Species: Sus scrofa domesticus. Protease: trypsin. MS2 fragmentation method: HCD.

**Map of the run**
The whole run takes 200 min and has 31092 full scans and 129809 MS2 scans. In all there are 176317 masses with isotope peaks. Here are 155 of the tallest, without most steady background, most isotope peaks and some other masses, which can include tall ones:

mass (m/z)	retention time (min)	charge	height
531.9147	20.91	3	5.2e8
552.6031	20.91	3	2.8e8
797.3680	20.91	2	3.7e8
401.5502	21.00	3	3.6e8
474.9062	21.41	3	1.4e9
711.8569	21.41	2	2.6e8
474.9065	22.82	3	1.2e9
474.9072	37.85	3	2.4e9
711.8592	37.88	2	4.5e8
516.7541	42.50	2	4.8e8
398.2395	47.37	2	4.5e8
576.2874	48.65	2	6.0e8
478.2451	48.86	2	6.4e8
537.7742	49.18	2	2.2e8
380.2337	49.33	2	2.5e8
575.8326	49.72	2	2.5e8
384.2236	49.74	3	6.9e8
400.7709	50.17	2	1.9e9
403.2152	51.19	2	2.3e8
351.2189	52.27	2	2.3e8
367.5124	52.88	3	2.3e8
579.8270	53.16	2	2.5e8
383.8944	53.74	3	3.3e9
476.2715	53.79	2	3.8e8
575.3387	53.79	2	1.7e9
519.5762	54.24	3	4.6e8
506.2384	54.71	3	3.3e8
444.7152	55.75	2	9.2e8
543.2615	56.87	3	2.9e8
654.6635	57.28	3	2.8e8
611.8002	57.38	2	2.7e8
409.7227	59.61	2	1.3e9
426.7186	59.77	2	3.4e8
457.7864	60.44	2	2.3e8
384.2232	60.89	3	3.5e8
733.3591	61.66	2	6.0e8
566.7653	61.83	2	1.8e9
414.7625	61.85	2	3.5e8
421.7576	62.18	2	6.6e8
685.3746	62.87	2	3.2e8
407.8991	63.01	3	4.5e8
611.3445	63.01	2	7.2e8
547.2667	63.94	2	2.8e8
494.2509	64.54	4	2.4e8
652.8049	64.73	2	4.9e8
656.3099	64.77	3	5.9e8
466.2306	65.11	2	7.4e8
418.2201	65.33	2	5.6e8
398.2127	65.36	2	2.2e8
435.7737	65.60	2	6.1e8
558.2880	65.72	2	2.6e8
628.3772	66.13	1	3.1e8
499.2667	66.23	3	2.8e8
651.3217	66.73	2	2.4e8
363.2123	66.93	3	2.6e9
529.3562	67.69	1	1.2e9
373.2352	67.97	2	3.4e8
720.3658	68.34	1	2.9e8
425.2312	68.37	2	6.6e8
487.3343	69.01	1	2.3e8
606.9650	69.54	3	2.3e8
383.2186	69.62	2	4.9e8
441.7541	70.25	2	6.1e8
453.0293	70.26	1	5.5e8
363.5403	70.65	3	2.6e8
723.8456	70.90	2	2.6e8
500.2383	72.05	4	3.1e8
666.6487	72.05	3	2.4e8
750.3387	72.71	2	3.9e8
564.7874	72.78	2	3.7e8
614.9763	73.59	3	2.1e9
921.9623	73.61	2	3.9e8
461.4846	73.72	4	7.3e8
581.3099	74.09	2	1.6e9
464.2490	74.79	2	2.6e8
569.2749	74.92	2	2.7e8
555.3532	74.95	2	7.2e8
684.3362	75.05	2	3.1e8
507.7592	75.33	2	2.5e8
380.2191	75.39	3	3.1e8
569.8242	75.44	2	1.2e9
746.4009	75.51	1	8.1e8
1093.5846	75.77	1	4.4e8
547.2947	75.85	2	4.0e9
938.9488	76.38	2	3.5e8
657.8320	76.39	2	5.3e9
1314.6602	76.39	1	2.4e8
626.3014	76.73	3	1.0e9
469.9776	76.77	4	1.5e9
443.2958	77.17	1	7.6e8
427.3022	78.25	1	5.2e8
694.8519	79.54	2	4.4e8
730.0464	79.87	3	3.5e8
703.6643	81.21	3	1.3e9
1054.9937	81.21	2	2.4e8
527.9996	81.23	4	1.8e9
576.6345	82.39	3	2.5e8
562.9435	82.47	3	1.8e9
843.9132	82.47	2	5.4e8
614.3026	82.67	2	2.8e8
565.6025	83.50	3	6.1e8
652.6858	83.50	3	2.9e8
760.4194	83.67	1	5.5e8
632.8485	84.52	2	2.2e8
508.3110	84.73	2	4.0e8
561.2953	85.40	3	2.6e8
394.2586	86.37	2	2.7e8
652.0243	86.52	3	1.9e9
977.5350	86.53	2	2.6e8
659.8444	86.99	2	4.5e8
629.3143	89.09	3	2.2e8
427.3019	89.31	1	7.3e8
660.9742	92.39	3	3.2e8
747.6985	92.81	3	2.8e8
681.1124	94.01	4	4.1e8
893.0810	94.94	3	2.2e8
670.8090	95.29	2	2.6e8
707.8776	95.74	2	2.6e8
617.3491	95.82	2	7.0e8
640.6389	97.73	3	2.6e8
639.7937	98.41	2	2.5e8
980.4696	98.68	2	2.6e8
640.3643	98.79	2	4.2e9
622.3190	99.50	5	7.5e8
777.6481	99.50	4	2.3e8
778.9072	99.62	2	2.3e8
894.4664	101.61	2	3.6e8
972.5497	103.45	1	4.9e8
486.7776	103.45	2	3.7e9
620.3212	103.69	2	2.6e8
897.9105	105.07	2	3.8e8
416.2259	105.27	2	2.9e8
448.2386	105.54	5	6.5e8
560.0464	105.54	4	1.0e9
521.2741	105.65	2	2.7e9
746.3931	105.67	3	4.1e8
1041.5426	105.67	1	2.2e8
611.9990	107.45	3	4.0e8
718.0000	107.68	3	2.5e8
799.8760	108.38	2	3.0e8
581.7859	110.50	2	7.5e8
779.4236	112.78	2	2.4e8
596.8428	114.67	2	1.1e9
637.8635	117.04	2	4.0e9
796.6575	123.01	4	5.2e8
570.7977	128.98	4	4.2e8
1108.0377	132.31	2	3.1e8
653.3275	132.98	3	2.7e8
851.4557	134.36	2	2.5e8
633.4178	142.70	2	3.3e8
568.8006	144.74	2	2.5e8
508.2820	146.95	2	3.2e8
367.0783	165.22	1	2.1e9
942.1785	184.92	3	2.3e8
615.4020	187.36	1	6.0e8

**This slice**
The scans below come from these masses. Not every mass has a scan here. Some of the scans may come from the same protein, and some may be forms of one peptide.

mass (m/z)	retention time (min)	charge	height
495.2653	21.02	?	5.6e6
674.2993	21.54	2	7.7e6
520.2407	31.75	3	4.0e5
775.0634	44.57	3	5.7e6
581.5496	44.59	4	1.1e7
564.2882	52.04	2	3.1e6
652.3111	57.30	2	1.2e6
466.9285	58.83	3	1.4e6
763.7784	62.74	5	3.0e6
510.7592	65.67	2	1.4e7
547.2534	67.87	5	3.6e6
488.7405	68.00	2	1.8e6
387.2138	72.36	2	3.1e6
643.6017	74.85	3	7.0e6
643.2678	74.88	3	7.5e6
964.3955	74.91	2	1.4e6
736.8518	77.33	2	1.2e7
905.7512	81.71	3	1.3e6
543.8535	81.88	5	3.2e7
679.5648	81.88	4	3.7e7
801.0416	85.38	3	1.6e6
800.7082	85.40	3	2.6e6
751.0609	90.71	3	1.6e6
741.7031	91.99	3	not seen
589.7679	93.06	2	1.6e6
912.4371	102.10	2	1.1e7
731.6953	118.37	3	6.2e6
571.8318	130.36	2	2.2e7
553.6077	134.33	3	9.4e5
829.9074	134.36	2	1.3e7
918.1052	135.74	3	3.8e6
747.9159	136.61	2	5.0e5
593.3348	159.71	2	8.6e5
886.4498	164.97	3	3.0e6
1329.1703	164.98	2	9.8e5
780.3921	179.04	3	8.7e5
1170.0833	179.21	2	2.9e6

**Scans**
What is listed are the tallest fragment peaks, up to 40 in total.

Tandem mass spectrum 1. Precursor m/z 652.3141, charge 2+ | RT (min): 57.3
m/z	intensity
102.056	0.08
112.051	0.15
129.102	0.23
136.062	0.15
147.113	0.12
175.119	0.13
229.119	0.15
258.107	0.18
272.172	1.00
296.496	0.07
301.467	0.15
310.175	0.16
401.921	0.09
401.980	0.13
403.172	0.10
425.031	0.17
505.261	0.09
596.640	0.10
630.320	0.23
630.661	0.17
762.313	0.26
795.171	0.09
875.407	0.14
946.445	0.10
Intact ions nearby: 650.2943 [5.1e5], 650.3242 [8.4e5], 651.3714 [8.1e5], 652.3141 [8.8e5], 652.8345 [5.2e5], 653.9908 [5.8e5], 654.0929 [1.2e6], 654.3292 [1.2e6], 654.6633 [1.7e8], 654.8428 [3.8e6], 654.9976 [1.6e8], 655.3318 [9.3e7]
Candidate sequences: {"AGEVALGASC[Carbamidomethyl]DPR as its M+1 isotope": 0.99}
From: Chloride intracellular channel protein (CLIC6, A0A8D1DXP9)
Peaks accounted for: 175.119 = y(1), 272.172 = y(2), 762.313 = y(7), 875.407 = y(8), 946.445 = y(9), 258.107 = b(3), 229.119 = internal-EV, 102.056 = E immonium

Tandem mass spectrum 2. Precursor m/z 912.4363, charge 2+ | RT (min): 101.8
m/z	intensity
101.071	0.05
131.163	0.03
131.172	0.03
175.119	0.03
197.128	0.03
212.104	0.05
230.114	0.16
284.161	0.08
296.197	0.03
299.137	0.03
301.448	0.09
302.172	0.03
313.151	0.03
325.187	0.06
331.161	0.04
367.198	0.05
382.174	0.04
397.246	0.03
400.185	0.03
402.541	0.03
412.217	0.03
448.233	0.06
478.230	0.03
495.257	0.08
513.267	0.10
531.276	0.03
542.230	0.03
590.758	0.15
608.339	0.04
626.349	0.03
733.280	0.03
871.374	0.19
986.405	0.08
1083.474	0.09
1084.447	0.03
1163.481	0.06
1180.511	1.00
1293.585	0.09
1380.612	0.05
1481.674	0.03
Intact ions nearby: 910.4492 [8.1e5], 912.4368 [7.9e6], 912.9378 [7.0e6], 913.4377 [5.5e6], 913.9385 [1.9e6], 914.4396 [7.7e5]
Candidate sequences: {"ITQTSLPPDMYEC[Carbamidomethyl]LR": 0.99}
From: Lumican (LUM, A0A8D1H059)
Peaks accounted for: 175.119 = y(1), 448.233 = y(3), 871.374 = y(6), 986.405 = y(7), 542.230 = y(8)^2, 1180.511 = y(9), 590.758 = y(9)^2, 1293.585 = y(10), 1380.612 = y(11), 1481.674 = y(12), 531.276 = b(5), 1163.481 = y(9)-NH3, 197.128 = b(2)-H2O, 325.187 = b(3)-H2O, 513.267 = b(5)-H2O, 626.349 = b(6)-H2O, 212.104 = internal-TQ-H2O, 230.114 = internal-TQ, 284.161 = internal-TSL-H2O, 302.172 = internal-TSL, 313.151 = internal-TQT-H2O, 331.161 = internal-TQT, 733.280 = internal-PPDMYE, 101.071 = Q immonium

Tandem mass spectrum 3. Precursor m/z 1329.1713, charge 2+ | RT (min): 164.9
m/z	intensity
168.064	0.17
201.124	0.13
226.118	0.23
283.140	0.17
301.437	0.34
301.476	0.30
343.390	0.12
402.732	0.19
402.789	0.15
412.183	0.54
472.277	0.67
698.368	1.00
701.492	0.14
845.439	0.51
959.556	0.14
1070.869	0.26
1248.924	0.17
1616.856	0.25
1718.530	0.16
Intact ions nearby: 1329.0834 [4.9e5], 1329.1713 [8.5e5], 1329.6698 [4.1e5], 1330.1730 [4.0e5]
Candidate sequences: {"VDLTSNPQGEPLDVSFLFPEPVEK": 0.60}
From: Fetuin B (FETUB, F1SFI6), if the peptide is right
Peaks accounted for: 472.277 = y(4), 698.368 = y(6), 845.439 = y(7), 1616.856 = y(14), 226.118 = internal-PQ, 283.140 = internal-PQG, 412.183 = internal-PQGE

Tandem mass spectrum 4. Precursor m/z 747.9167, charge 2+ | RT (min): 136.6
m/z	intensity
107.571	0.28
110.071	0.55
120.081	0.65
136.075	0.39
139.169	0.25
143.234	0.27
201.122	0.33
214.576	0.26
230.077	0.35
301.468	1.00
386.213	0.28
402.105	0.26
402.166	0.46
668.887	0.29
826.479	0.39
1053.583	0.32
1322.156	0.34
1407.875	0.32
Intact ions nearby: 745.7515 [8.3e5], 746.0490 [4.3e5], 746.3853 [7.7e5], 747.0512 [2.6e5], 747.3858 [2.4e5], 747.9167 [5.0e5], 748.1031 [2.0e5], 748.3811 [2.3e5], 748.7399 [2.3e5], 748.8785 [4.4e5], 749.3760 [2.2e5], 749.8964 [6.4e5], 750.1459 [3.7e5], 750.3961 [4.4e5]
Candidate sequences: {"DNVLNLEVVLPGGR": 0.60}
From: D-lactate dehydrogenase (cytochrome) (A0A8D0Y2X3), if the peptide is right
Peaks accounted for: 386.213 = y(4), 826.479 = y(8), 230.077 = b(2)

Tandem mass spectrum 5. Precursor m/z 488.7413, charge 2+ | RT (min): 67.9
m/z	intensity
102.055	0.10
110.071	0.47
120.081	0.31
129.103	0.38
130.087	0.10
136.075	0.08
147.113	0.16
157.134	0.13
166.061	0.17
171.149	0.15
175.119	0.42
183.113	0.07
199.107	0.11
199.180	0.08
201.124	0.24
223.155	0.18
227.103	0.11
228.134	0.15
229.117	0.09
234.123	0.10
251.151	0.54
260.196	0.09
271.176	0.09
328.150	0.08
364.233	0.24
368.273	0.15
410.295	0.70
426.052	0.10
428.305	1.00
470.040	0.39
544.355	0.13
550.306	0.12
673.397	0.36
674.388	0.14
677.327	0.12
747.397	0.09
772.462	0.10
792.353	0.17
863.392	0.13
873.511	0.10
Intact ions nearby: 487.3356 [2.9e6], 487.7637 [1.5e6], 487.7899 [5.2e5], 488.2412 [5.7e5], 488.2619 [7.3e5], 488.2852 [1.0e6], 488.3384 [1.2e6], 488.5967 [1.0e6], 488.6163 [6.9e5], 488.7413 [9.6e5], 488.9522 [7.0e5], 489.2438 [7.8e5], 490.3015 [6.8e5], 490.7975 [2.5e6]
Candidate sequences: {"IADLMEER": 0.90}
From: Gamma-interferon-inducible protein 16 isoform 1 (A0A286ZSP8)
Peaks accounted for: 175.119 = y(1), 677.327 = y(5), 792.353 = y(6), 863.392 = y(7), 157.134 = a(2), 102.055 = E immonium

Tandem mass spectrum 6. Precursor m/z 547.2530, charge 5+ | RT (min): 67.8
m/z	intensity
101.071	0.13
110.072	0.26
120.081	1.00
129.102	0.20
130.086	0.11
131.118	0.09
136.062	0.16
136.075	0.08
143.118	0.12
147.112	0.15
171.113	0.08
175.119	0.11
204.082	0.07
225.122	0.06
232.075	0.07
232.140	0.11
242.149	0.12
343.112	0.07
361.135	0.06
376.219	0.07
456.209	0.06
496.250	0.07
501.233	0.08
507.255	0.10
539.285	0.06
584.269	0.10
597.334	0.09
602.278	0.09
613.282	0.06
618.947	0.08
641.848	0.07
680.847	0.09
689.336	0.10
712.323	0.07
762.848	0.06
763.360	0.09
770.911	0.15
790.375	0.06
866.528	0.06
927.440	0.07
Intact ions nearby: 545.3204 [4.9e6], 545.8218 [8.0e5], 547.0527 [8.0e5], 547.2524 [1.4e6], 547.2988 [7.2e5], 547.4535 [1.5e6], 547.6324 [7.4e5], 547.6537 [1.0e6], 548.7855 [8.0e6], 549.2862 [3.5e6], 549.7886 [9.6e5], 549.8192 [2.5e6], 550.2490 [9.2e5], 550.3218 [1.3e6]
Candidate sequences: {"LQSGDTFQC[Carbamidomethyl]AVM[Oxidation]HEALHNHYTQK as its M+1 isotope": 0.98}
From: IgG heavy chain (IGHG, L8B180)
Peaks accounted for: 147.112 = y(1), 376.219 = y(3), 539.285 = y(4), 790.375 = y(6), 927.440 = y(7), 689.336 = y(11)^2, 762.848 = y(12)^2, 618.947 = y(15)^3, 242.149 = b(2), 501.233 = b(5), 602.278 = b(6), 129.102 = y(1)-H2O, 130.086 = y(1)-NH3, 225.122 = b(2)-NH3, 584.269 = b(6)-H2O, 143.118 = internal-AV-CO, 171.113 = internal-AV, 204.082 = internal-C[Carbamidomethyl]A-CO, 232.075 = internal-C[Carbamidomethyl]A, 361.135 = internal-SGDT, 101.071 = Q immonium, 110.072 = H immonium, 120.081 = F immonium, 136.075 = Y immonium

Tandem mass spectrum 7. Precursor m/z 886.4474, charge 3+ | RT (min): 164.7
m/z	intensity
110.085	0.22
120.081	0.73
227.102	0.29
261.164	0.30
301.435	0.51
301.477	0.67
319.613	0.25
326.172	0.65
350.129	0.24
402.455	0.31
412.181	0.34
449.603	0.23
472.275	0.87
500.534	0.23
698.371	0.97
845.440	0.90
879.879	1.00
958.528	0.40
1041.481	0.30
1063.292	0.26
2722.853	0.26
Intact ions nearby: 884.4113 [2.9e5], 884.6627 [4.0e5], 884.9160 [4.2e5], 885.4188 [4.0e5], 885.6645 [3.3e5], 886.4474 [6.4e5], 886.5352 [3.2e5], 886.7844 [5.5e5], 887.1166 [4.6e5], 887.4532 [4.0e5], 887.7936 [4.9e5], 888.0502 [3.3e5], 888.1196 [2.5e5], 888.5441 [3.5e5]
Candidate sequences: {"VDLTSNPQGEPLDVSFLFPEPVEK": 0.60}
From: Fetuin B (FETUB, F1SFI6), if the peptide is right
Peaks accounted for: 472.275 = y(4), 698.371 = y(6), 845.440 = y(7), 958.528 = y(8), 1041.481 = b(10), 227.102 = internal-EP, 326.172 = internal-PLD, 412.181 = internal-PQGE, 120.081 = F immonium

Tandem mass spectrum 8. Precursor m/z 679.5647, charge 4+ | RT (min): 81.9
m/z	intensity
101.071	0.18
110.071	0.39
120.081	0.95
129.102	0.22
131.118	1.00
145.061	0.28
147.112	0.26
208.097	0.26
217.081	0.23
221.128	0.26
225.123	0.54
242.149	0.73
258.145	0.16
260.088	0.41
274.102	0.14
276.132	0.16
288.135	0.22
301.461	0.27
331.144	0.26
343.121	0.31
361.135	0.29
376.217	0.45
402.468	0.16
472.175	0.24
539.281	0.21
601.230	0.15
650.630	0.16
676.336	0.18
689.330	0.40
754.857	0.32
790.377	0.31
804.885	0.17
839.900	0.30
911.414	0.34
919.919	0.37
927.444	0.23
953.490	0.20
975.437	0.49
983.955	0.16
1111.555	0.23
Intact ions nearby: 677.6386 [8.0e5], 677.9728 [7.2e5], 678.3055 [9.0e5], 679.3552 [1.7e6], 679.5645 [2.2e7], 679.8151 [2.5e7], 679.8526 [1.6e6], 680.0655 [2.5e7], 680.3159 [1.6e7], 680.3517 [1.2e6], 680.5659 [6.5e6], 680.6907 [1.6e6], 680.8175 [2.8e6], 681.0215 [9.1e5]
Candidate sequences: {"LQSGDTFQC[Carbamidomethyl]AVMHEALHNHYTQK": 0.99}
From: IgG heavy chain (IGHG, L8B180)
Peaks accounted for: 147.112 = y(1), 376.217 = y(3), 539.281 = y(4), 676.336 = y(5), 790.377 = y(6), 927.444 = y(7), 1111.555 = y(9), 689.330 = y(11)^2, 754.857 = y(12)^2, 839.900 = y(14)^2, 919.919 = y(15)^2, 983.955 = y(16)^2, 242.149 = b(2), 129.102 = y(1)-H2O, 258.145 = y(2)-NH3, 911.414 = y(15)-NH3^2, 975.437 = y(16)-NH3^2, 225.123 = b(2)-NH3, 145.061 = internal-SG, 217.081 = internal-DT, 260.088 = internal-SGD, 274.102 = internal-GDT, 276.132 = internal-FQ, 331.144 = internal-C[Carbamidomethyl]AV, 361.135 = internal-SGDT, 101.071 = Q immonium, 110.071 = H immonium, 120.081 = F immonium

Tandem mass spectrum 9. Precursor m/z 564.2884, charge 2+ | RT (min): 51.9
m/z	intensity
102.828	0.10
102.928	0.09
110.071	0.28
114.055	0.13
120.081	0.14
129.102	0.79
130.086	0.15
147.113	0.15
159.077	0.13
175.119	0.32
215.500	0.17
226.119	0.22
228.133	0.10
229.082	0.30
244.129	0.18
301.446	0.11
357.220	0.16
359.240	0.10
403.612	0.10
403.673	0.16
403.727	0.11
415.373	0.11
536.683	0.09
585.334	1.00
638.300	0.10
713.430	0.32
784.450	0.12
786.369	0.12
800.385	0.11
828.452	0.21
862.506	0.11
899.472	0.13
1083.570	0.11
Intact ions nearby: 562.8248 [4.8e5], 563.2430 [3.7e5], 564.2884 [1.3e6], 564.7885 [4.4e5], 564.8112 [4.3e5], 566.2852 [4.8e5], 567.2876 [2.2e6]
Candidate sequences: {"[Acetyl]-ADADKPEALR": 0.99}
From: Myelin expression factor 2 (MYEF2, A0A4X1SH79)
Peaks accounted for: 175.119 = y(1), 359.240 = y(3), 585.334 = y(5), 713.430 = y(6), 357.220 = y(6)^2, 828.452 = y(7), 114.055 = b(1), 229.082 = b(2)

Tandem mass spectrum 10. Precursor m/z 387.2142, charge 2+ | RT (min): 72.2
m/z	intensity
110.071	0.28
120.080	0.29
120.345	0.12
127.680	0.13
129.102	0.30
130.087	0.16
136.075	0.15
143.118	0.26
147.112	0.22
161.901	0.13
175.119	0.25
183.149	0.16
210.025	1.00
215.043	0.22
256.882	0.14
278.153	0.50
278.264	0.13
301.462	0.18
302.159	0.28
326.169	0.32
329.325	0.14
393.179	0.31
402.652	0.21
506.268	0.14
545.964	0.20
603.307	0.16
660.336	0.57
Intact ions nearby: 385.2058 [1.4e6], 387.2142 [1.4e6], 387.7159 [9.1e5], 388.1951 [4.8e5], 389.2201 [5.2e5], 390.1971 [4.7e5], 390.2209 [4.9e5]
Candidate sequences: {"IGPLDMK": 0.99}
From: Transmembrane protein 106B (TMEM106B, A0A8D1M1E9)
Peaks accounted for: 147.112 = y(1), 278.153 = y(2), 393.179 = y(3), 302.159 = y(5)^2, 660.336 = y(6), 129.102 = y(1)-H2O, 130.087 = y(1)-NH3, 143.118 = a(2), 326.169 = internal-PLD

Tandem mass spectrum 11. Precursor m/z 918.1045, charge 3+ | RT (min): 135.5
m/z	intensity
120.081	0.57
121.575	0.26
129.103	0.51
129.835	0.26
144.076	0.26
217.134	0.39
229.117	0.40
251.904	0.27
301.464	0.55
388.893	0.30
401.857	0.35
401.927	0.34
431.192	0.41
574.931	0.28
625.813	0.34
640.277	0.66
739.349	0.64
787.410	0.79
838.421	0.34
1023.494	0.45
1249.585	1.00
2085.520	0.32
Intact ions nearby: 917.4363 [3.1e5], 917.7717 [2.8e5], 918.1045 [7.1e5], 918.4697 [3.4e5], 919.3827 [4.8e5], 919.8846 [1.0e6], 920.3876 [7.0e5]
Candidate sequences: unassigned

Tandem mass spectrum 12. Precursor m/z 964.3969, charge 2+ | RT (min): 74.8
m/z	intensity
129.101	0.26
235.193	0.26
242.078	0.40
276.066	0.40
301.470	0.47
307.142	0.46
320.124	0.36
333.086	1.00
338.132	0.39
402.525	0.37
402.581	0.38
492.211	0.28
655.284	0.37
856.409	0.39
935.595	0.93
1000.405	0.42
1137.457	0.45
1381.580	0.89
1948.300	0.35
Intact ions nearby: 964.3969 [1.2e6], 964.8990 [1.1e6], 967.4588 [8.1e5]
Candidate sequences: {"DC[Carbamidomethyl]GLTPFHESEYGQC[Carbamidomethyl]K": 0.90}
From: Fetuin B (FETUB, F1SFI6)
Peaks accounted for: 307.142 = y(2), 655.284 = y(5), 1000.405 = y(8), 1137.457 = y(9), 1381.580 = y(11), 276.066 = b(2), 333.086 = b(3), 129.101 = y(1)-H2O

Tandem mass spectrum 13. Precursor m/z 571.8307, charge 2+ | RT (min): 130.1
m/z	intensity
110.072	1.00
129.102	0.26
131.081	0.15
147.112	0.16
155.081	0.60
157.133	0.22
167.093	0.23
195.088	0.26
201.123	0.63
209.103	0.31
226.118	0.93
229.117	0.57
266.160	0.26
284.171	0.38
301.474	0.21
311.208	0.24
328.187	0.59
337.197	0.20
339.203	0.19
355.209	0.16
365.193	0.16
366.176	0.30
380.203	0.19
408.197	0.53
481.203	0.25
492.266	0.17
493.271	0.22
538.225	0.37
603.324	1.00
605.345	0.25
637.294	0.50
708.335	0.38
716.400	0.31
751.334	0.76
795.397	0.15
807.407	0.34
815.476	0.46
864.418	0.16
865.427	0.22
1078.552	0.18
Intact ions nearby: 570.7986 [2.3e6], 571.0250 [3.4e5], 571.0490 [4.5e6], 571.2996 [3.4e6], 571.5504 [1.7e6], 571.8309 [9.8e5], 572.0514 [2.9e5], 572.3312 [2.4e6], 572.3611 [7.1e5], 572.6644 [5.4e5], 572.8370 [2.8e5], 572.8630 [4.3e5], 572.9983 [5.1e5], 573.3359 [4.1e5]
Candidate sequences: {"DLVVLPFPSR": 0.90}
From: Fetuin B (FETUB, F1SFI6)
Peaks accounted for: 603.324 = y(5), 716.400 = y(6), 815.476 = y(7), 229.117 = b(2), 328.187 = b(3), 201.123 = a(2)

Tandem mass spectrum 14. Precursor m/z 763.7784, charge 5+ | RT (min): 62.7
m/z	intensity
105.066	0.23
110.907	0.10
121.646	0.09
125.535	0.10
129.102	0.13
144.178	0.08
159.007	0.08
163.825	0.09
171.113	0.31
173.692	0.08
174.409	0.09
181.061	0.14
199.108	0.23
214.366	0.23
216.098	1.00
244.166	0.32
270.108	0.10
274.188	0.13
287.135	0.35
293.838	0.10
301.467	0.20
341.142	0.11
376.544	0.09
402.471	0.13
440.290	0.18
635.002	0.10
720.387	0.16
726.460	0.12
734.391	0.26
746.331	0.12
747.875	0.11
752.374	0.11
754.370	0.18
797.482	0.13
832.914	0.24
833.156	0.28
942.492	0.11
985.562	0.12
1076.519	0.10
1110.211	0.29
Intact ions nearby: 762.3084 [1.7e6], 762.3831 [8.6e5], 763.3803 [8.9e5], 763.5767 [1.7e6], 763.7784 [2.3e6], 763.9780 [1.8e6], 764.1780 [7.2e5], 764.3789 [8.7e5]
Candidate sequences: {"SQAPTPGDAYSTASRGDPTKVEEPQQESTASAKPVPK as its M+2 isotope": 0.90}
From: Fetuin B (FETUB, F1SFI6)
Peaks accounted for: 244.166 = y(2), 440.290 = y(4), 726.460 = y(7), 797.482 = y(8), 985.562 = y(10), 734.391 = y(14)^2, 942.492 = y(27)^3, 1110.211 = y(32)^3, 216.098 = b(2), 287.135 = b(3), 129.102 = y(1)-H2O, 270.108 = b(3)-NH3, 171.113 = internal-PT-CO, 199.108 = internal-PT

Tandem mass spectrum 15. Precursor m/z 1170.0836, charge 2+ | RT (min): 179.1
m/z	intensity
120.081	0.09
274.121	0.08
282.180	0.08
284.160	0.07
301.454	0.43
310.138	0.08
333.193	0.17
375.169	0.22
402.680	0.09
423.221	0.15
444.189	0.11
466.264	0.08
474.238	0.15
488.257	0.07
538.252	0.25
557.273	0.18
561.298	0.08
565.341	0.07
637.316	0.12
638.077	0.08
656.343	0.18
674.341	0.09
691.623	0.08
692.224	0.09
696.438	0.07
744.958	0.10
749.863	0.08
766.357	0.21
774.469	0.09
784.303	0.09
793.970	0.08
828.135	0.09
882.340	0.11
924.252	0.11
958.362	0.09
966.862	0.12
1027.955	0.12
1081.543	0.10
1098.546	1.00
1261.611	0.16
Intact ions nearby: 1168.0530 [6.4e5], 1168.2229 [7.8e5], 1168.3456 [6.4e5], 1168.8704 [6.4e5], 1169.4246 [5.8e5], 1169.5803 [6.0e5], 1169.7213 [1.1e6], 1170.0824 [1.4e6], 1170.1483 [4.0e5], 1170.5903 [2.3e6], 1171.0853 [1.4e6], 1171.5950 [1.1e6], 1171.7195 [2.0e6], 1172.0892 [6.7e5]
Candidate sequences: {"VSITC[Carbamidomethyl]LVTGFYPPDIDVEWK": 0.90}
From: IgG heavy chain (IGHG, L8B180)
Peaks accounted for: 333.193 = y(2), 561.298 = y(4), 1098.546 = y(9), 1261.611 = y(10), 282.180 = b(3)-H2O, 656.343 = b(6)-H2O, 310.138 = internal-PPD, 375.169 = internal-ITC[Carbamidomethyl], 423.221 = internal-PPDI, 474.238 = internal-TC[Carbamidomethyl]LV, 488.257 = internal-ITC[Carbamidomethyl]L, 538.252 = internal-PPDID, 637.316 = internal-PPDIDV, 120.081 = F immonium

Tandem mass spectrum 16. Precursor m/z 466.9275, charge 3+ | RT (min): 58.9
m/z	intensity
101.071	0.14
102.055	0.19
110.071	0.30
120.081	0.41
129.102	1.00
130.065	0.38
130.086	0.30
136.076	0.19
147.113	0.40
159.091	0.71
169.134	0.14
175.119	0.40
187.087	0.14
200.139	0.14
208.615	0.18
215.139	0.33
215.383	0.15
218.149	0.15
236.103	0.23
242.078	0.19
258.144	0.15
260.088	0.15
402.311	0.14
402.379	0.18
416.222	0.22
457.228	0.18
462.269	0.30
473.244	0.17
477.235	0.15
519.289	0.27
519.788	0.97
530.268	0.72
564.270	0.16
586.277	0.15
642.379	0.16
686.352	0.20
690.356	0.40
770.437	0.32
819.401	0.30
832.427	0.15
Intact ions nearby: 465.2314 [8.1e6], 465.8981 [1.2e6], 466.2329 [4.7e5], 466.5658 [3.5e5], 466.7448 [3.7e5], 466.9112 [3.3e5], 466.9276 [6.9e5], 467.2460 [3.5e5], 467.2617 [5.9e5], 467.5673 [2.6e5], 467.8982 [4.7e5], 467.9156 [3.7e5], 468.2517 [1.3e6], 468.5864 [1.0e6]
Candidate sequences: {"KLVDSVAGVGGPGSR": 0.99}
From: GYF domain-containing protein (A0A4X1U034)
Peaks accounted for: 175.119 = y(1), 416.222 = y(4), 208.615 = y(4)^2, 473.244 = y(5), 530.268 = y(6), 686.352 = y(8), 642.379 = b(6), 770.437 = b(8), 258.144 = internal-SVA

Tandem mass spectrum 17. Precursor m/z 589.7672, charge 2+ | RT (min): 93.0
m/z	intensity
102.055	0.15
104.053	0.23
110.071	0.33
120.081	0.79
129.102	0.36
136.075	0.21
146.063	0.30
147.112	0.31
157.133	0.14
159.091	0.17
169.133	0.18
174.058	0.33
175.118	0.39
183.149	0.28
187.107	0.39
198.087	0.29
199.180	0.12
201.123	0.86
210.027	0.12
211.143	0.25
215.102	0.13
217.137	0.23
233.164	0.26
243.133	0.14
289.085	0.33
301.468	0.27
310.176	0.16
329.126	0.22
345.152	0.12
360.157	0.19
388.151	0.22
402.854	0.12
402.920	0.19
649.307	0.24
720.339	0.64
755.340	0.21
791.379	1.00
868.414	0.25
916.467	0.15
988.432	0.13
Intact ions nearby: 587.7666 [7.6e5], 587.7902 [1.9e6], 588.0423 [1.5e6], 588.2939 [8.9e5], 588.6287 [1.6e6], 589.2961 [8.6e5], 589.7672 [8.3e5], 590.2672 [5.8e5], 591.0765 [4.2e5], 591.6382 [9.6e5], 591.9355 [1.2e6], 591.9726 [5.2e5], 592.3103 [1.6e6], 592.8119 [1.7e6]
Candidate sequences: {"[Acetyl]-MDVAANC[Carbamidomethyl]SLR": 0.99}
From: NudC domain-containing protein 1 (A0A8D0VBE7)
Peaks accounted for: 175.118 = y(1), 649.307 = y(5), 720.339 = y(6), 791.379 = y(7), 174.058 = b(1), 289.085 = b(2), 388.151 = b(3), 146.063 = a(1), 360.157 = a(3), 104.053 = M immonium

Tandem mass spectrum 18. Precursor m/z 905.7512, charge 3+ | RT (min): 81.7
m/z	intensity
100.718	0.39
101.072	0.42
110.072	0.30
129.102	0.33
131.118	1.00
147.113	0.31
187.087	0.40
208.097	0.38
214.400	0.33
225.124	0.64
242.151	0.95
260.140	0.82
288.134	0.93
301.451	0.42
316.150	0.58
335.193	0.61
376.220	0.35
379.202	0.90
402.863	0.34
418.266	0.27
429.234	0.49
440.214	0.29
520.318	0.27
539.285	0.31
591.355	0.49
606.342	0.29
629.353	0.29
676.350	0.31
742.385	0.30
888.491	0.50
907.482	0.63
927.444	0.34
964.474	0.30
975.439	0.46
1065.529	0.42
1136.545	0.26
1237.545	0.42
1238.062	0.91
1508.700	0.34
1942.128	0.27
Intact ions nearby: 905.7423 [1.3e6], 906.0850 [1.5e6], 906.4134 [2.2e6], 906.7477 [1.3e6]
The same neutral mass as scan 8, at another charge and at about the same time. Recurring here: scan 8's b(2), y(1), y(3), y(4), y(5) and y(7).
Candidate sequences: {"LQSGDTFQC[Carbamidomethyl]AVMHEALHNHYTQK": 0.90}
From: IgG heavy chain (IGHG, L8B180)
Peaks accounted for: 147.113 = y(1), 376.220 = y(3), 539.285 = y(4), 676.350 = y(5), 927.444 = y(7), 1508.700 = y(12), 1237.545 = y(21)^2, 242.151 = b(2), 129.102 = y(1)-H2O, 975.439 = y(16)-NH3^2, 225.124 = b(2)-NH3, 101.072 = Q immonium, 110.072 = H immonium

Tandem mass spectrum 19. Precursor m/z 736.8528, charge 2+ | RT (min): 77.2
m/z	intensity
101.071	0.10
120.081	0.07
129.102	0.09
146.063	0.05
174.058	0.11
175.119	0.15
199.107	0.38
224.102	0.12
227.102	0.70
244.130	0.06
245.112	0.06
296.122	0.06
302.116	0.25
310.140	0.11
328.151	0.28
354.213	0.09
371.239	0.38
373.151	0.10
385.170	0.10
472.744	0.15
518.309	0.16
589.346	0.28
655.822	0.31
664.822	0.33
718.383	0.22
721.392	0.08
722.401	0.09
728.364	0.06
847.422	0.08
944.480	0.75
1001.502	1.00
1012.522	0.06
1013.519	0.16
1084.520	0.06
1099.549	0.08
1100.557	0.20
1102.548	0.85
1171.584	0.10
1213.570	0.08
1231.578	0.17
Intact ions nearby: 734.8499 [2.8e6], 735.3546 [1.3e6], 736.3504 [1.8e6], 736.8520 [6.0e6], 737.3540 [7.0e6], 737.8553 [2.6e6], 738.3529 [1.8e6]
Candidate sequences: {"GSPETGPEEAFPVR": 0.99}
From: Fetuin B (FETUB, F1SFI6)
Peaks accounted for: 175.119 = y(1), 371.239 = y(3), 518.309 = y(4), 589.346 = y(5), 718.383 = y(6), 847.422 = y(7), 944.480 = y(8), 472.744 = y(8)^2, 1001.502 = y(9), 1102.548 = y(10), 1231.578 = y(11), 664.822 = y(12)^2, 354.213 = y(3)-NH3, 1213.570 = y(11)-H2O, 655.822 = y(12)-H2O^2, 224.102 = b(3)-H2O, 199.107 = internal-PE-CO, 227.102 = internal-PE, 310.140 = internal-PET-H2O, 328.151 = internal-PET, 385.170 = internal-PETG, 120.081 = F immonium

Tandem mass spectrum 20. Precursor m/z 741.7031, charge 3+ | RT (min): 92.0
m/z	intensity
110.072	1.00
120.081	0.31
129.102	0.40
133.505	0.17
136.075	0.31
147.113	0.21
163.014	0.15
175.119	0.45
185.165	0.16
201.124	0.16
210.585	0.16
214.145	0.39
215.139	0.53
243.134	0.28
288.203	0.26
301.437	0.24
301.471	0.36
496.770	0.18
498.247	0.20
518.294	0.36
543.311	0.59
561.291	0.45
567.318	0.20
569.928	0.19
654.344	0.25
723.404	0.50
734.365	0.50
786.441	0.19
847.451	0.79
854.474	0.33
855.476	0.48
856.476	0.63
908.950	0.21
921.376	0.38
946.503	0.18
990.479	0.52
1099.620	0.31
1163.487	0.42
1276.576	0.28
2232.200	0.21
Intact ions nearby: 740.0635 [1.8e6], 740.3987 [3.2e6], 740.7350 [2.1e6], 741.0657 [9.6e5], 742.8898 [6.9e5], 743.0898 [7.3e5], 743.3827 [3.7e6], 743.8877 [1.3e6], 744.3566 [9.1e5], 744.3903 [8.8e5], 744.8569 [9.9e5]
Candidate sequences: {"IEYQEDRNDLVISETELR as its M+1 isotope": 0.99}
From: Adenylyl cyclase-associated protein (CAP2, A0A4X1VN46)
Peaks accounted for: 175.119 = y(1), 288.203 = y(2), 518.294 = y(4), 734.365 = y(6), 847.451 = y(7), 946.503 = y(8), 908.950 = y(15)^2, 990.479 = y(16)^2, 243.134 = b(2), 1163.487 = b(9), 1276.576 = b(10), 215.139 = a(2), 136.075 = Y immonium

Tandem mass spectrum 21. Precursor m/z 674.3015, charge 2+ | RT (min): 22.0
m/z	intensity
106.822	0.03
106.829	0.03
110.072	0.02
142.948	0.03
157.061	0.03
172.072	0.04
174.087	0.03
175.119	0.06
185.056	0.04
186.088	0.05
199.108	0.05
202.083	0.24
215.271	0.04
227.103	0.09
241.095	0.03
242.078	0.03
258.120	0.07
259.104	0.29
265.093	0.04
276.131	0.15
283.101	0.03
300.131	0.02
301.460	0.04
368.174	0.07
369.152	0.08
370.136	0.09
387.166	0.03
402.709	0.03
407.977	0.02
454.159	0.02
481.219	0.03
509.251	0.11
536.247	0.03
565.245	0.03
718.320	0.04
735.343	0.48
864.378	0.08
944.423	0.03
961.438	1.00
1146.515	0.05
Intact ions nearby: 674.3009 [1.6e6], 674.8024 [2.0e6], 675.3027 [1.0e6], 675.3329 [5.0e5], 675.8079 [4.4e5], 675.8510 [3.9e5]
Candidate sequences: {"SNGQPEPEGNYR": 0.99}
From: IgG heavy chain (IGHG, L8B180)
Peaks accounted for: 175.119 = y(1), 509.251 = y(4), 735.343 = y(6), 368.174 = y(6)^2, 864.378 = y(7), 961.438 = y(8), 481.219 = y(8)^2, 1146.515 = y(10), 202.083 = b(2), 259.104 = b(3), 387.166 = b(4), 718.320 = y(6)-NH3, 944.423 = y(8)-NH3, 536.247 = y(9)-H2O^2, 565.245 = y(10)-NH3^2, 185.056 = b(2)-NH3, 241.095 = b(3)-H2O, 242.078 = b(3)-NH3, 369.152 = b(4)-H2O, 370.136 = b(4)-NH3, 174.087 = a(2), 172.072 = internal-NG, 186.088 = internal-GQ, 199.108 = internal-PE-CO, 227.103 = internal-PE, 300.131 = internal-NGQ

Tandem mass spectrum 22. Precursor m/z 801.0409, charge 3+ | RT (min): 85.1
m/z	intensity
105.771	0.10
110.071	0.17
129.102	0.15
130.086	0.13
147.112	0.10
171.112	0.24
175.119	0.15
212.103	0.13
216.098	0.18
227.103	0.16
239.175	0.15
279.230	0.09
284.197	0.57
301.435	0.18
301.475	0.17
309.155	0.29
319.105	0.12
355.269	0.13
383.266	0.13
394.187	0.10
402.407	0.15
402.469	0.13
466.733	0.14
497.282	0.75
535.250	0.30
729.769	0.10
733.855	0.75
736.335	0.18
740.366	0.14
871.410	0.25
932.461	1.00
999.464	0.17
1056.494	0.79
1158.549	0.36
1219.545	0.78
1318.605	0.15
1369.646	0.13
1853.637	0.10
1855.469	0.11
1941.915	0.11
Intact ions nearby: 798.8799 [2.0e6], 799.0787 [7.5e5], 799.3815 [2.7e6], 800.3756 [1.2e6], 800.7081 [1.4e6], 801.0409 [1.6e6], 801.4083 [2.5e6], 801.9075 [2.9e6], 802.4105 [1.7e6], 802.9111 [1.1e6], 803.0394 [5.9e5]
Candidate sequences: {"SQASSC[Carbamidomethyl]ALQPPNPEPVGIC[Carbamidomethyl]SGSR as its M+2 isotope": 0.90}
From: Fetuin B (FETUB, F1SFI6)
Peaks accounted for: 175.119 = y(1), 736.335 = y(7), 932.461 = y(9), 466.733 = y(9)^2, 1158.549 = y(11), 1369.646 = y(13), 733.855 = y(14)^2, 216.098 = b(2), 309.155 = internal-PPN, 319.105 = internal-SC[Carbamidomethyl]A, 535.250 = internal-PPNPE

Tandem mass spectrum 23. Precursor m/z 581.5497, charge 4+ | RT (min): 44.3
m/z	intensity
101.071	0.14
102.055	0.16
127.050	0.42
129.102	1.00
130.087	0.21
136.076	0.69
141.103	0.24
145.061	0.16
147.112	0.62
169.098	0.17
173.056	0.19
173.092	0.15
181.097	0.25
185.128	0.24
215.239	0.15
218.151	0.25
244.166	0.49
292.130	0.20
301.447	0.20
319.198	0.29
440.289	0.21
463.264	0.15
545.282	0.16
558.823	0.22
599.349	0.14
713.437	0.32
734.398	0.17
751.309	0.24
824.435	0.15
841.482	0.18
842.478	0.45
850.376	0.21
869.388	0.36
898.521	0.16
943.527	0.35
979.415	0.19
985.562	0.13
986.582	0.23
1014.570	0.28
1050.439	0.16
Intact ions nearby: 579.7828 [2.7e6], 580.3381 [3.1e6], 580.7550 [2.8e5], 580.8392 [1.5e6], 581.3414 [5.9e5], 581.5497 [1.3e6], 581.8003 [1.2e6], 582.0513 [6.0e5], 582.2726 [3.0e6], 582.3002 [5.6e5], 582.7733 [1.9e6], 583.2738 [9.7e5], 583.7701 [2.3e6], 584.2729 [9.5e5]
Candidate sequences: {"GDPTKVEEPQQESTASAKPVPK": 0.90}
From: Fetuin B (FETUB, F1SFI6)
Peaks accounted for: 147.112 = y(1), 244.166 = y(2), 440.289 = y(4), 898.521 = y(9), 985.562 = y(10), 734.398 = y(14)^2, 173.056 = b(2), 129.102 = y(1)-H2O, 130.087 = y(1)-NH3, 869.388 = b(17)-H2O^2, 145.061 = a(2), 101.071 = Q immonium, 102.055 = E immonium

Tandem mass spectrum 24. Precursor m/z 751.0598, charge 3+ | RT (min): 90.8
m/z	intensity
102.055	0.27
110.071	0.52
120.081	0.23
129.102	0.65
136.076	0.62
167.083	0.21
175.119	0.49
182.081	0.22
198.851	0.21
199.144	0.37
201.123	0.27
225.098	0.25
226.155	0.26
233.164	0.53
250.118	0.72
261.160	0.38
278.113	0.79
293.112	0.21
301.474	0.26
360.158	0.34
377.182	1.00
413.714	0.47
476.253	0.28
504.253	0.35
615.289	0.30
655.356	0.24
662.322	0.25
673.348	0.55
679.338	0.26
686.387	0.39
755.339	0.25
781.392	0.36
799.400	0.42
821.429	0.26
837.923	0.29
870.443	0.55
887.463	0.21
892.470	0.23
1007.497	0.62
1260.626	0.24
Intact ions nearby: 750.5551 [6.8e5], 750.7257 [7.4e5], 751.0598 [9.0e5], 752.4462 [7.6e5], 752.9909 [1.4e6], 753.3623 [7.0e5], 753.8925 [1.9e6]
Candidate sequences: {"NYVVVLSEGPALHAGSGPTGPAR as its M+2 isotope": 0.99}
From: Cytoplasmic protein (NCK2, A0A8D0NVV2)
Peaks accounted for: 175.119 = y(1), 655.356 = y(7), 799.400 = y(9), 870.443 = y(10), 1007.497 = y(11), 504.253 = y(11)^2, 673.348 = y(15)^2, 781.392 = y(17)^2, 837.923 = y(18)^2, 887.463 = y(19)^2, 278.113 = b(2), 377.182 = b(3), 476.253 = b(4), 360.158 = b(3)-NH3, 250.118 = a(2), 199.144 = internal-VV, 201.123 = internal-LS, 102.055 = E immonium, 110.071 = H immonium, 136.076 = Y immonium

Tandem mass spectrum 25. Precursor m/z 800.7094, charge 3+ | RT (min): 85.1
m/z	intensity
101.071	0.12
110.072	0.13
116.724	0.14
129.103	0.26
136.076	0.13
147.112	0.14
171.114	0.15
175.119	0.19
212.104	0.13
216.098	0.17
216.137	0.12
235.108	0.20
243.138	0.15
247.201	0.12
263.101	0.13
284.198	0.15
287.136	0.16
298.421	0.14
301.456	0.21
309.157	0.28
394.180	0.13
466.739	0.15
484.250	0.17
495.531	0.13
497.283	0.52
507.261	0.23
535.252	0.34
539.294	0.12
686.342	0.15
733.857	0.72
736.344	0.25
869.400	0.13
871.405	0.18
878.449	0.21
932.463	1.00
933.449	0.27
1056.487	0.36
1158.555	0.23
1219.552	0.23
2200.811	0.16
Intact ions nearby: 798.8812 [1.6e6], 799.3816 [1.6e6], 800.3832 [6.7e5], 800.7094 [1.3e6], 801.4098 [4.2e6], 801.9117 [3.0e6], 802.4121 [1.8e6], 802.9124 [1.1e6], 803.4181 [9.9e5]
Candidate sequences: {"SQASSC[Carbamidomethyl]ALQPPNPEPVGIC[Carbamidomethyl]SGSR as its M+1 isotope": 0.90}
From: Fetuin B (FETUB, F1SFI6)
Peaks accounted for: 175.119 = y(1), 736.344 = y(7), 932.463 = y(9), 466.739 = y(9)^2, 1158.555 = y(11), 733.857 = y(14)^2, 216.098 = b(2), 287.136 = b(3), 309.157 = internal-PPN, 535.252 = internal-PPNPE, 101.071 = Q immonium

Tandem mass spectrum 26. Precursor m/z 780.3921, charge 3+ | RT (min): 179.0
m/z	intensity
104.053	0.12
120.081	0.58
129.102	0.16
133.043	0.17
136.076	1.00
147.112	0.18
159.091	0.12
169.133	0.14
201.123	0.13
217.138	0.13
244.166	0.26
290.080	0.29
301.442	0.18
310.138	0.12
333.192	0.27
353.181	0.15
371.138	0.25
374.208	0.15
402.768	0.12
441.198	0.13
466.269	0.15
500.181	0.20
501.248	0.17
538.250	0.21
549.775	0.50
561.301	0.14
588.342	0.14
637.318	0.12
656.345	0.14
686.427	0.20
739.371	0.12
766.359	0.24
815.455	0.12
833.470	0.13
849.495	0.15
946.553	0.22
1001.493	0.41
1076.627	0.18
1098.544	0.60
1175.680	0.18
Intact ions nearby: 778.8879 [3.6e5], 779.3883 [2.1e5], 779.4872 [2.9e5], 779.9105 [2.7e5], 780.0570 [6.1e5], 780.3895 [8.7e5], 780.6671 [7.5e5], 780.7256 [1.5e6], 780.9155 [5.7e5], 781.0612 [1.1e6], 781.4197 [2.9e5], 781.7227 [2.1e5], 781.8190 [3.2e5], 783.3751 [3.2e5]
The same neutral mass as scan 15, in a different charge state and at about the same time. Recurring here: scan 15's y(2), y(4) and y(9).
Candidate sequences: {"VSITC[Carbamidomethyl]LVTGFYPPDIDVEWK": 0.90}
From: IgG heavy chain (IGHG, L8B180)
Peaks accounted for: 147.112 = y(1), 333.192 = y(2), 561.301 = y(4), 1001.493 = y(8), 501.248 = y(8)^2, 1098.544 = y(9), 549.775 = y(9)^2, 129.102 = y(1)-H2O, 656.345 = b(6)-H2O, 201.123 = internal-SI, 310.138 = internal-PPD, 441.198 = internal-PDID, 538.250 = internal-PPDID, 637.318 = internal-PPDIDV, 120.081 = F immonium, 133.043 = C(cam) immonium, 136.076 = Y immonium, 159.091 = W immonium

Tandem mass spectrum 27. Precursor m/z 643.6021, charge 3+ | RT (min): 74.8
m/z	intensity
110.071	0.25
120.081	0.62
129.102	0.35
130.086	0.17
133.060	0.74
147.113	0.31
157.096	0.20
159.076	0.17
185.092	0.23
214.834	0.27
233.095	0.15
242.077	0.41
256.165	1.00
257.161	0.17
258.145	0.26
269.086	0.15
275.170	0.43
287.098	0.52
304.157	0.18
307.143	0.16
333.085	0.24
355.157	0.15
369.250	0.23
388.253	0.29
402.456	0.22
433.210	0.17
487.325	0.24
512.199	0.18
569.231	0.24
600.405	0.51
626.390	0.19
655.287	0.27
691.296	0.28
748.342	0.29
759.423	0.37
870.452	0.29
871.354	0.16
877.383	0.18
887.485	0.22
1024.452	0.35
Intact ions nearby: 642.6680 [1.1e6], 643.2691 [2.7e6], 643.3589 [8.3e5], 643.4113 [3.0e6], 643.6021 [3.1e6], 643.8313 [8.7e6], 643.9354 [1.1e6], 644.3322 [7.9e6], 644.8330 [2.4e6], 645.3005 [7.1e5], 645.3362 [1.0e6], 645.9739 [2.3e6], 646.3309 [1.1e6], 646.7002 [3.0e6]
Candidate sequences: {"DC[Carbamidomethyl]GLTPFHESEYGQC[Carbamidomethyl]K as its M+1 isotope": 0.90}
From: Fetuin B (FETUB, F1SFI6)
Peaks accounted for: 147.113 = y(1), 307.143 = y(2), 655.287 = y(5), 871.354 = y(7), 569.231 = y(9)^2, 691.296 = y(11)^2, 333.085 = b(3), 129.102 = y(1)-H2O, 130.086 = y(1)-NH3, 110.071 = H immonium, 120.081 = F immonium

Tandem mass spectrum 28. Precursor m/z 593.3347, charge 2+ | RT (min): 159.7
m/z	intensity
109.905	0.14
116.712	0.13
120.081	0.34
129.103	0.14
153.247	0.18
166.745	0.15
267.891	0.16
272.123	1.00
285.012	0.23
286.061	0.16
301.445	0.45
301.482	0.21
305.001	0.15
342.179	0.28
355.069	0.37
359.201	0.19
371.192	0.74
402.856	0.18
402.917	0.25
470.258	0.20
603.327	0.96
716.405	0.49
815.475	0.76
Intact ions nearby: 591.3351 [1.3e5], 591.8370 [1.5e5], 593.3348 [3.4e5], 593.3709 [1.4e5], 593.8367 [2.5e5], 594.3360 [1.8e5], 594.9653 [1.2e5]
Compared with scan 13, the neutral mass is about 43.01 Da heavier. Recurring here: scan 13's y(5), y(6) and y(7). Shifted by that mass: scan 13's b(2) to 272.123, b(3) to 371.192.
Candidate sequences: {"[Carbamyl]-DLVVLPFPSR": 0.85}
From: Fetuin B (FETUB, F1SFI6)
Peaks accounted for: 359.201 = y(3), 603.327 = y(5), 716.405 = y(6), 815.475 = y(7), 272.123 = b(2), 371.192 = b(3), 470.258 = b(4), 342.179 = y(3)-NH3, 120.081 = F immonium

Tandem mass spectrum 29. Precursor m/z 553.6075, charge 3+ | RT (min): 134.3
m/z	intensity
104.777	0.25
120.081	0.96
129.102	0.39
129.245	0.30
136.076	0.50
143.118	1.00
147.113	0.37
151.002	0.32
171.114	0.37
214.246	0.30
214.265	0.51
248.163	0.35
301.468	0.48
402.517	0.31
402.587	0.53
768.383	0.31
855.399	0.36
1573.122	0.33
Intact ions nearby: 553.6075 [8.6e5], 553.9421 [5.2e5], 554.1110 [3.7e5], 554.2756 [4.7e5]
Candidate sequences: {"GLEYLDLSFNQMTK": 0.90}
From: Lumican (LUM, A0A8D1H059)
Peaks accounted for: 147.113 = y(1), 248.163 = y(2), 768.383 = y(6), 855.399 = y(7), 171.114 = b(2), 129.102 = y(1)-H2O, 143.118 = a(2), 120.081 = F immonium, 136.076 = Y immonium

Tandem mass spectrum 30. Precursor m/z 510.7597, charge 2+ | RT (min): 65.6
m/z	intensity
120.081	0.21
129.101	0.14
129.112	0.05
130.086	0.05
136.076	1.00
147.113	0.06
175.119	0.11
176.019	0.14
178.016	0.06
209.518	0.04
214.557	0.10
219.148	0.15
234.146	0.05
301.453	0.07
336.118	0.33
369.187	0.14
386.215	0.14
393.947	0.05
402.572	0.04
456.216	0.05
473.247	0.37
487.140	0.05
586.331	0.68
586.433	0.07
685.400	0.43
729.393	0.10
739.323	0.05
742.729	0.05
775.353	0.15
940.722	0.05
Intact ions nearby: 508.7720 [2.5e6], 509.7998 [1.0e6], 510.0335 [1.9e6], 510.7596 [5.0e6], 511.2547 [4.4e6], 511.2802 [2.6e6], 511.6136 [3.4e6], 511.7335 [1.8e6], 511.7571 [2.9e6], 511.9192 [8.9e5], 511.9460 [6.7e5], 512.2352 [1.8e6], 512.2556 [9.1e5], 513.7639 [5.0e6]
Candidate sequences: {"DGYVLSPNR": 0.99}
From: Fetuin B (FETUB, F1SFI6)
Peaks accounted for: 175.119 = y(1), 386.215 = y(3), 473.247 = y(4), 586.331 = y(5), 685.400 = y(6), 336.118 = b(3), 369.187 = y(3)-NH3, 456.216 = y(4)-NH3, 136.076 = Y immonium

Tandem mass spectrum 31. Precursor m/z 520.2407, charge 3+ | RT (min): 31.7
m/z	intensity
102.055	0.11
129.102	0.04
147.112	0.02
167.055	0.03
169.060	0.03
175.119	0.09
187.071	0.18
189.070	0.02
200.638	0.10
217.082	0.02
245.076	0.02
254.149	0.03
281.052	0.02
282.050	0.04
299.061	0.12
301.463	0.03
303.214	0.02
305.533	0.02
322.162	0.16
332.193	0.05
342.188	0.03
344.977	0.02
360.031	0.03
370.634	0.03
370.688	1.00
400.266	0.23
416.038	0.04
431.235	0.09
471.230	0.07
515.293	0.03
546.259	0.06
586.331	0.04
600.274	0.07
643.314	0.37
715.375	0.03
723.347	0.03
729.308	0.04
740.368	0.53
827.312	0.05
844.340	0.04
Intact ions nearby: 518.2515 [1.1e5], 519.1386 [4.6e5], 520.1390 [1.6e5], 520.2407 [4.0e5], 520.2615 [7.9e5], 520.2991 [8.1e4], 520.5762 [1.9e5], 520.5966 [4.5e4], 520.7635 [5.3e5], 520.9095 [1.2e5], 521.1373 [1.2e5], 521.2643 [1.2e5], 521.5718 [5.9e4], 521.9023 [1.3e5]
Candidate sequences: {"[Carbamyl]-RAAEEEDEADPKR": 0.80}
From: Parathymosin (PTMS, A0A8D0RK83), if the peptide is right
Peaks accounted for: 175.119 = y(1), 303.214 = y(2), 400.266 = y(3), 200.638 = y(3)^2, 515.293 = y(4), 586.331 = y(5), 715.375 = y(6), 342.188 = b(3), 471.230 = b(4), 600.274 = b(5), 844.340 = b(7), 827.312 = b(7)-NH3, 102.055 = E immonium

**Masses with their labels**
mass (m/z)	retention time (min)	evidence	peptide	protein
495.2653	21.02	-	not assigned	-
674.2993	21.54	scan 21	SNGQPEPEGNYR	IGHG
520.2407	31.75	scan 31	[Carbamyl]-RAAEEEDEADPKR (uncertain)	PTMS, if the peptide is right
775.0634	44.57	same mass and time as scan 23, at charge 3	GDPTKVEEPQQESTASAKPVPK	FETUB
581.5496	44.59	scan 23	GDPTKVEEPQQESTASAKPVPK	FETUB
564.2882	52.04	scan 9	[Acetyl]-ADADKPEALR	MYEF2
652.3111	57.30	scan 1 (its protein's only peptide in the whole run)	AGEVALGASC[Carbamidomethyl]DPR as its M+1 isotope	CLIC6 (rests on one peptide)
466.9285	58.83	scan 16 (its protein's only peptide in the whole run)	KLVDSVAGVGGPGSR	GYF domain-containing protein (A0A4X1U034) (rests on one peptide)
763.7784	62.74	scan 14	SQAPTPGDAYSTASRGDPTKVEEPQQESTASAKPVPK as its M+2 isotope	FETUB
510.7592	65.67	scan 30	DGYVLSPNR	FETUB
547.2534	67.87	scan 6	LQSGDTFQC[Carbamidomethyl]AVM[Oxidation]HEALHNHYTQK as its M+1 isotope	IGHG
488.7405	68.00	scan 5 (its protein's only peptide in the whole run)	IADLMEER	Gamma-interferon-inducible protein 16 isoform 1 (A0A286ZSP8) (rests on one peptide)
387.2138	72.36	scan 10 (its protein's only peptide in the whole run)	IGPLDMK	TMEM106B (rests on one peptide)
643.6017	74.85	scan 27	DC[Carbamidomethyl]GLTPFHESEYGQC[Carbamidomethyl]K as its M+1 isotope	FETUB
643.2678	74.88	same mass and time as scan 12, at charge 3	DC[Carbamidomethyl]GLTPFHESEYGQC[Carbamidomethyl]K	FETUB
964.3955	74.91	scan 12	DC[Carbamidomethyl]GLTPFHESEYGQC[Carbamidomethyl]K	FETUB
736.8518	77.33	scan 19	GSPETGPEEAFPVR	FETUB
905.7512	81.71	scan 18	LQSGDTFQC[Carbamidomethyl]AVMHEALHNHYTQK	IGHG
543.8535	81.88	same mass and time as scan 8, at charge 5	LQSGDTFQC[Carbamidomethyl]AVMHEALHNHYTQK	IGHG
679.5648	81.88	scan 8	LQSGDTFQC[Carbamidomethyl]AVMHEALHNHYTQK	IGHG
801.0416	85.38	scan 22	SQASSC[Carbamidomethyl]ALQPPNPEPVGIC[Carbamidomethyl]SGSR as its M+2 isotope	FETUB
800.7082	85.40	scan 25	SQASSC[Carbamidomethyl]ALQPPNPEPVGIC[Carbamidomethyl]SGSR as its M+1 isotope	FETUB
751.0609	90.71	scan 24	NYVVVLSEGPALHAGSGPTGPAR as its M+2 isotope	NCK2
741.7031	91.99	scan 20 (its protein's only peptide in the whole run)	IEYQEDRNDLVISETELR as its M+1 isotope	CAP2 (rests on one peptide)
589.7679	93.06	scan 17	[Acetyl]-MDVAANC[Carbamidomethyl]SLR	NudC domain-containing protein 1 (A0A8D0VBE7)
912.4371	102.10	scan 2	ITQTSLPPDMYEC[Carbamidomethyl]LR	LUM
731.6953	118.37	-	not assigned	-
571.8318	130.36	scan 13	DLVVLPFPSR	FETUB
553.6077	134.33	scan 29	GLEYLDLSFNQMTK	LUM
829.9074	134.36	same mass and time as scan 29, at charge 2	GLEYLDLSFNQMTK	LUM
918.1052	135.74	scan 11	not assigned	-
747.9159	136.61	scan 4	DNVLNLEVVLPGGR (uncertain)	D-lactate dehydrogenase (cytochrome) (A0A8D0Y2X3), if the peptide is right
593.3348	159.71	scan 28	[Carbamyl]-DLVVLPFPSR	FETUB
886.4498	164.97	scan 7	VDLTSNPQGEPLDVSFLFPEPVEK (uncertain)	FETUB, if the peptide is right
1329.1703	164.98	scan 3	VDLTSNPQGEPLDVSFLFPEPVEK (uncertain)	FETUB, if the peptide is right
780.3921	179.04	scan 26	VSITC[Carbamidomethyl]LVTGFYPPDIDVEWK	IGHG
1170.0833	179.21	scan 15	VSITC[Carbamidomethyl]LVTGFYPPDIDVEWK	IGHG

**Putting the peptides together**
- Scans 2 and 29: 2 peptides of Lumican (LUM, A0A8D1H059). These scans cover residues 197-210 and 328-342 of its 350 residues.
- Scans 6, 8, 15, 18, 21 and 26: 3 peptides of IgG heavy chain (IGHG, L8B180). These scans cover residues 378-409 and 434-456 of its 464 residues.
- Scans 12, 13, 14, 19, 22, 23, 25, 27, 28 and 30: 7 peptides of Fetuin B (FETUB, F1SFI6). These scans cover residues 59-67, 104-119, 218-240, 258-294, 309-322 and 347-356 of its 377 residues. Scans 3 and 7 may belong here too.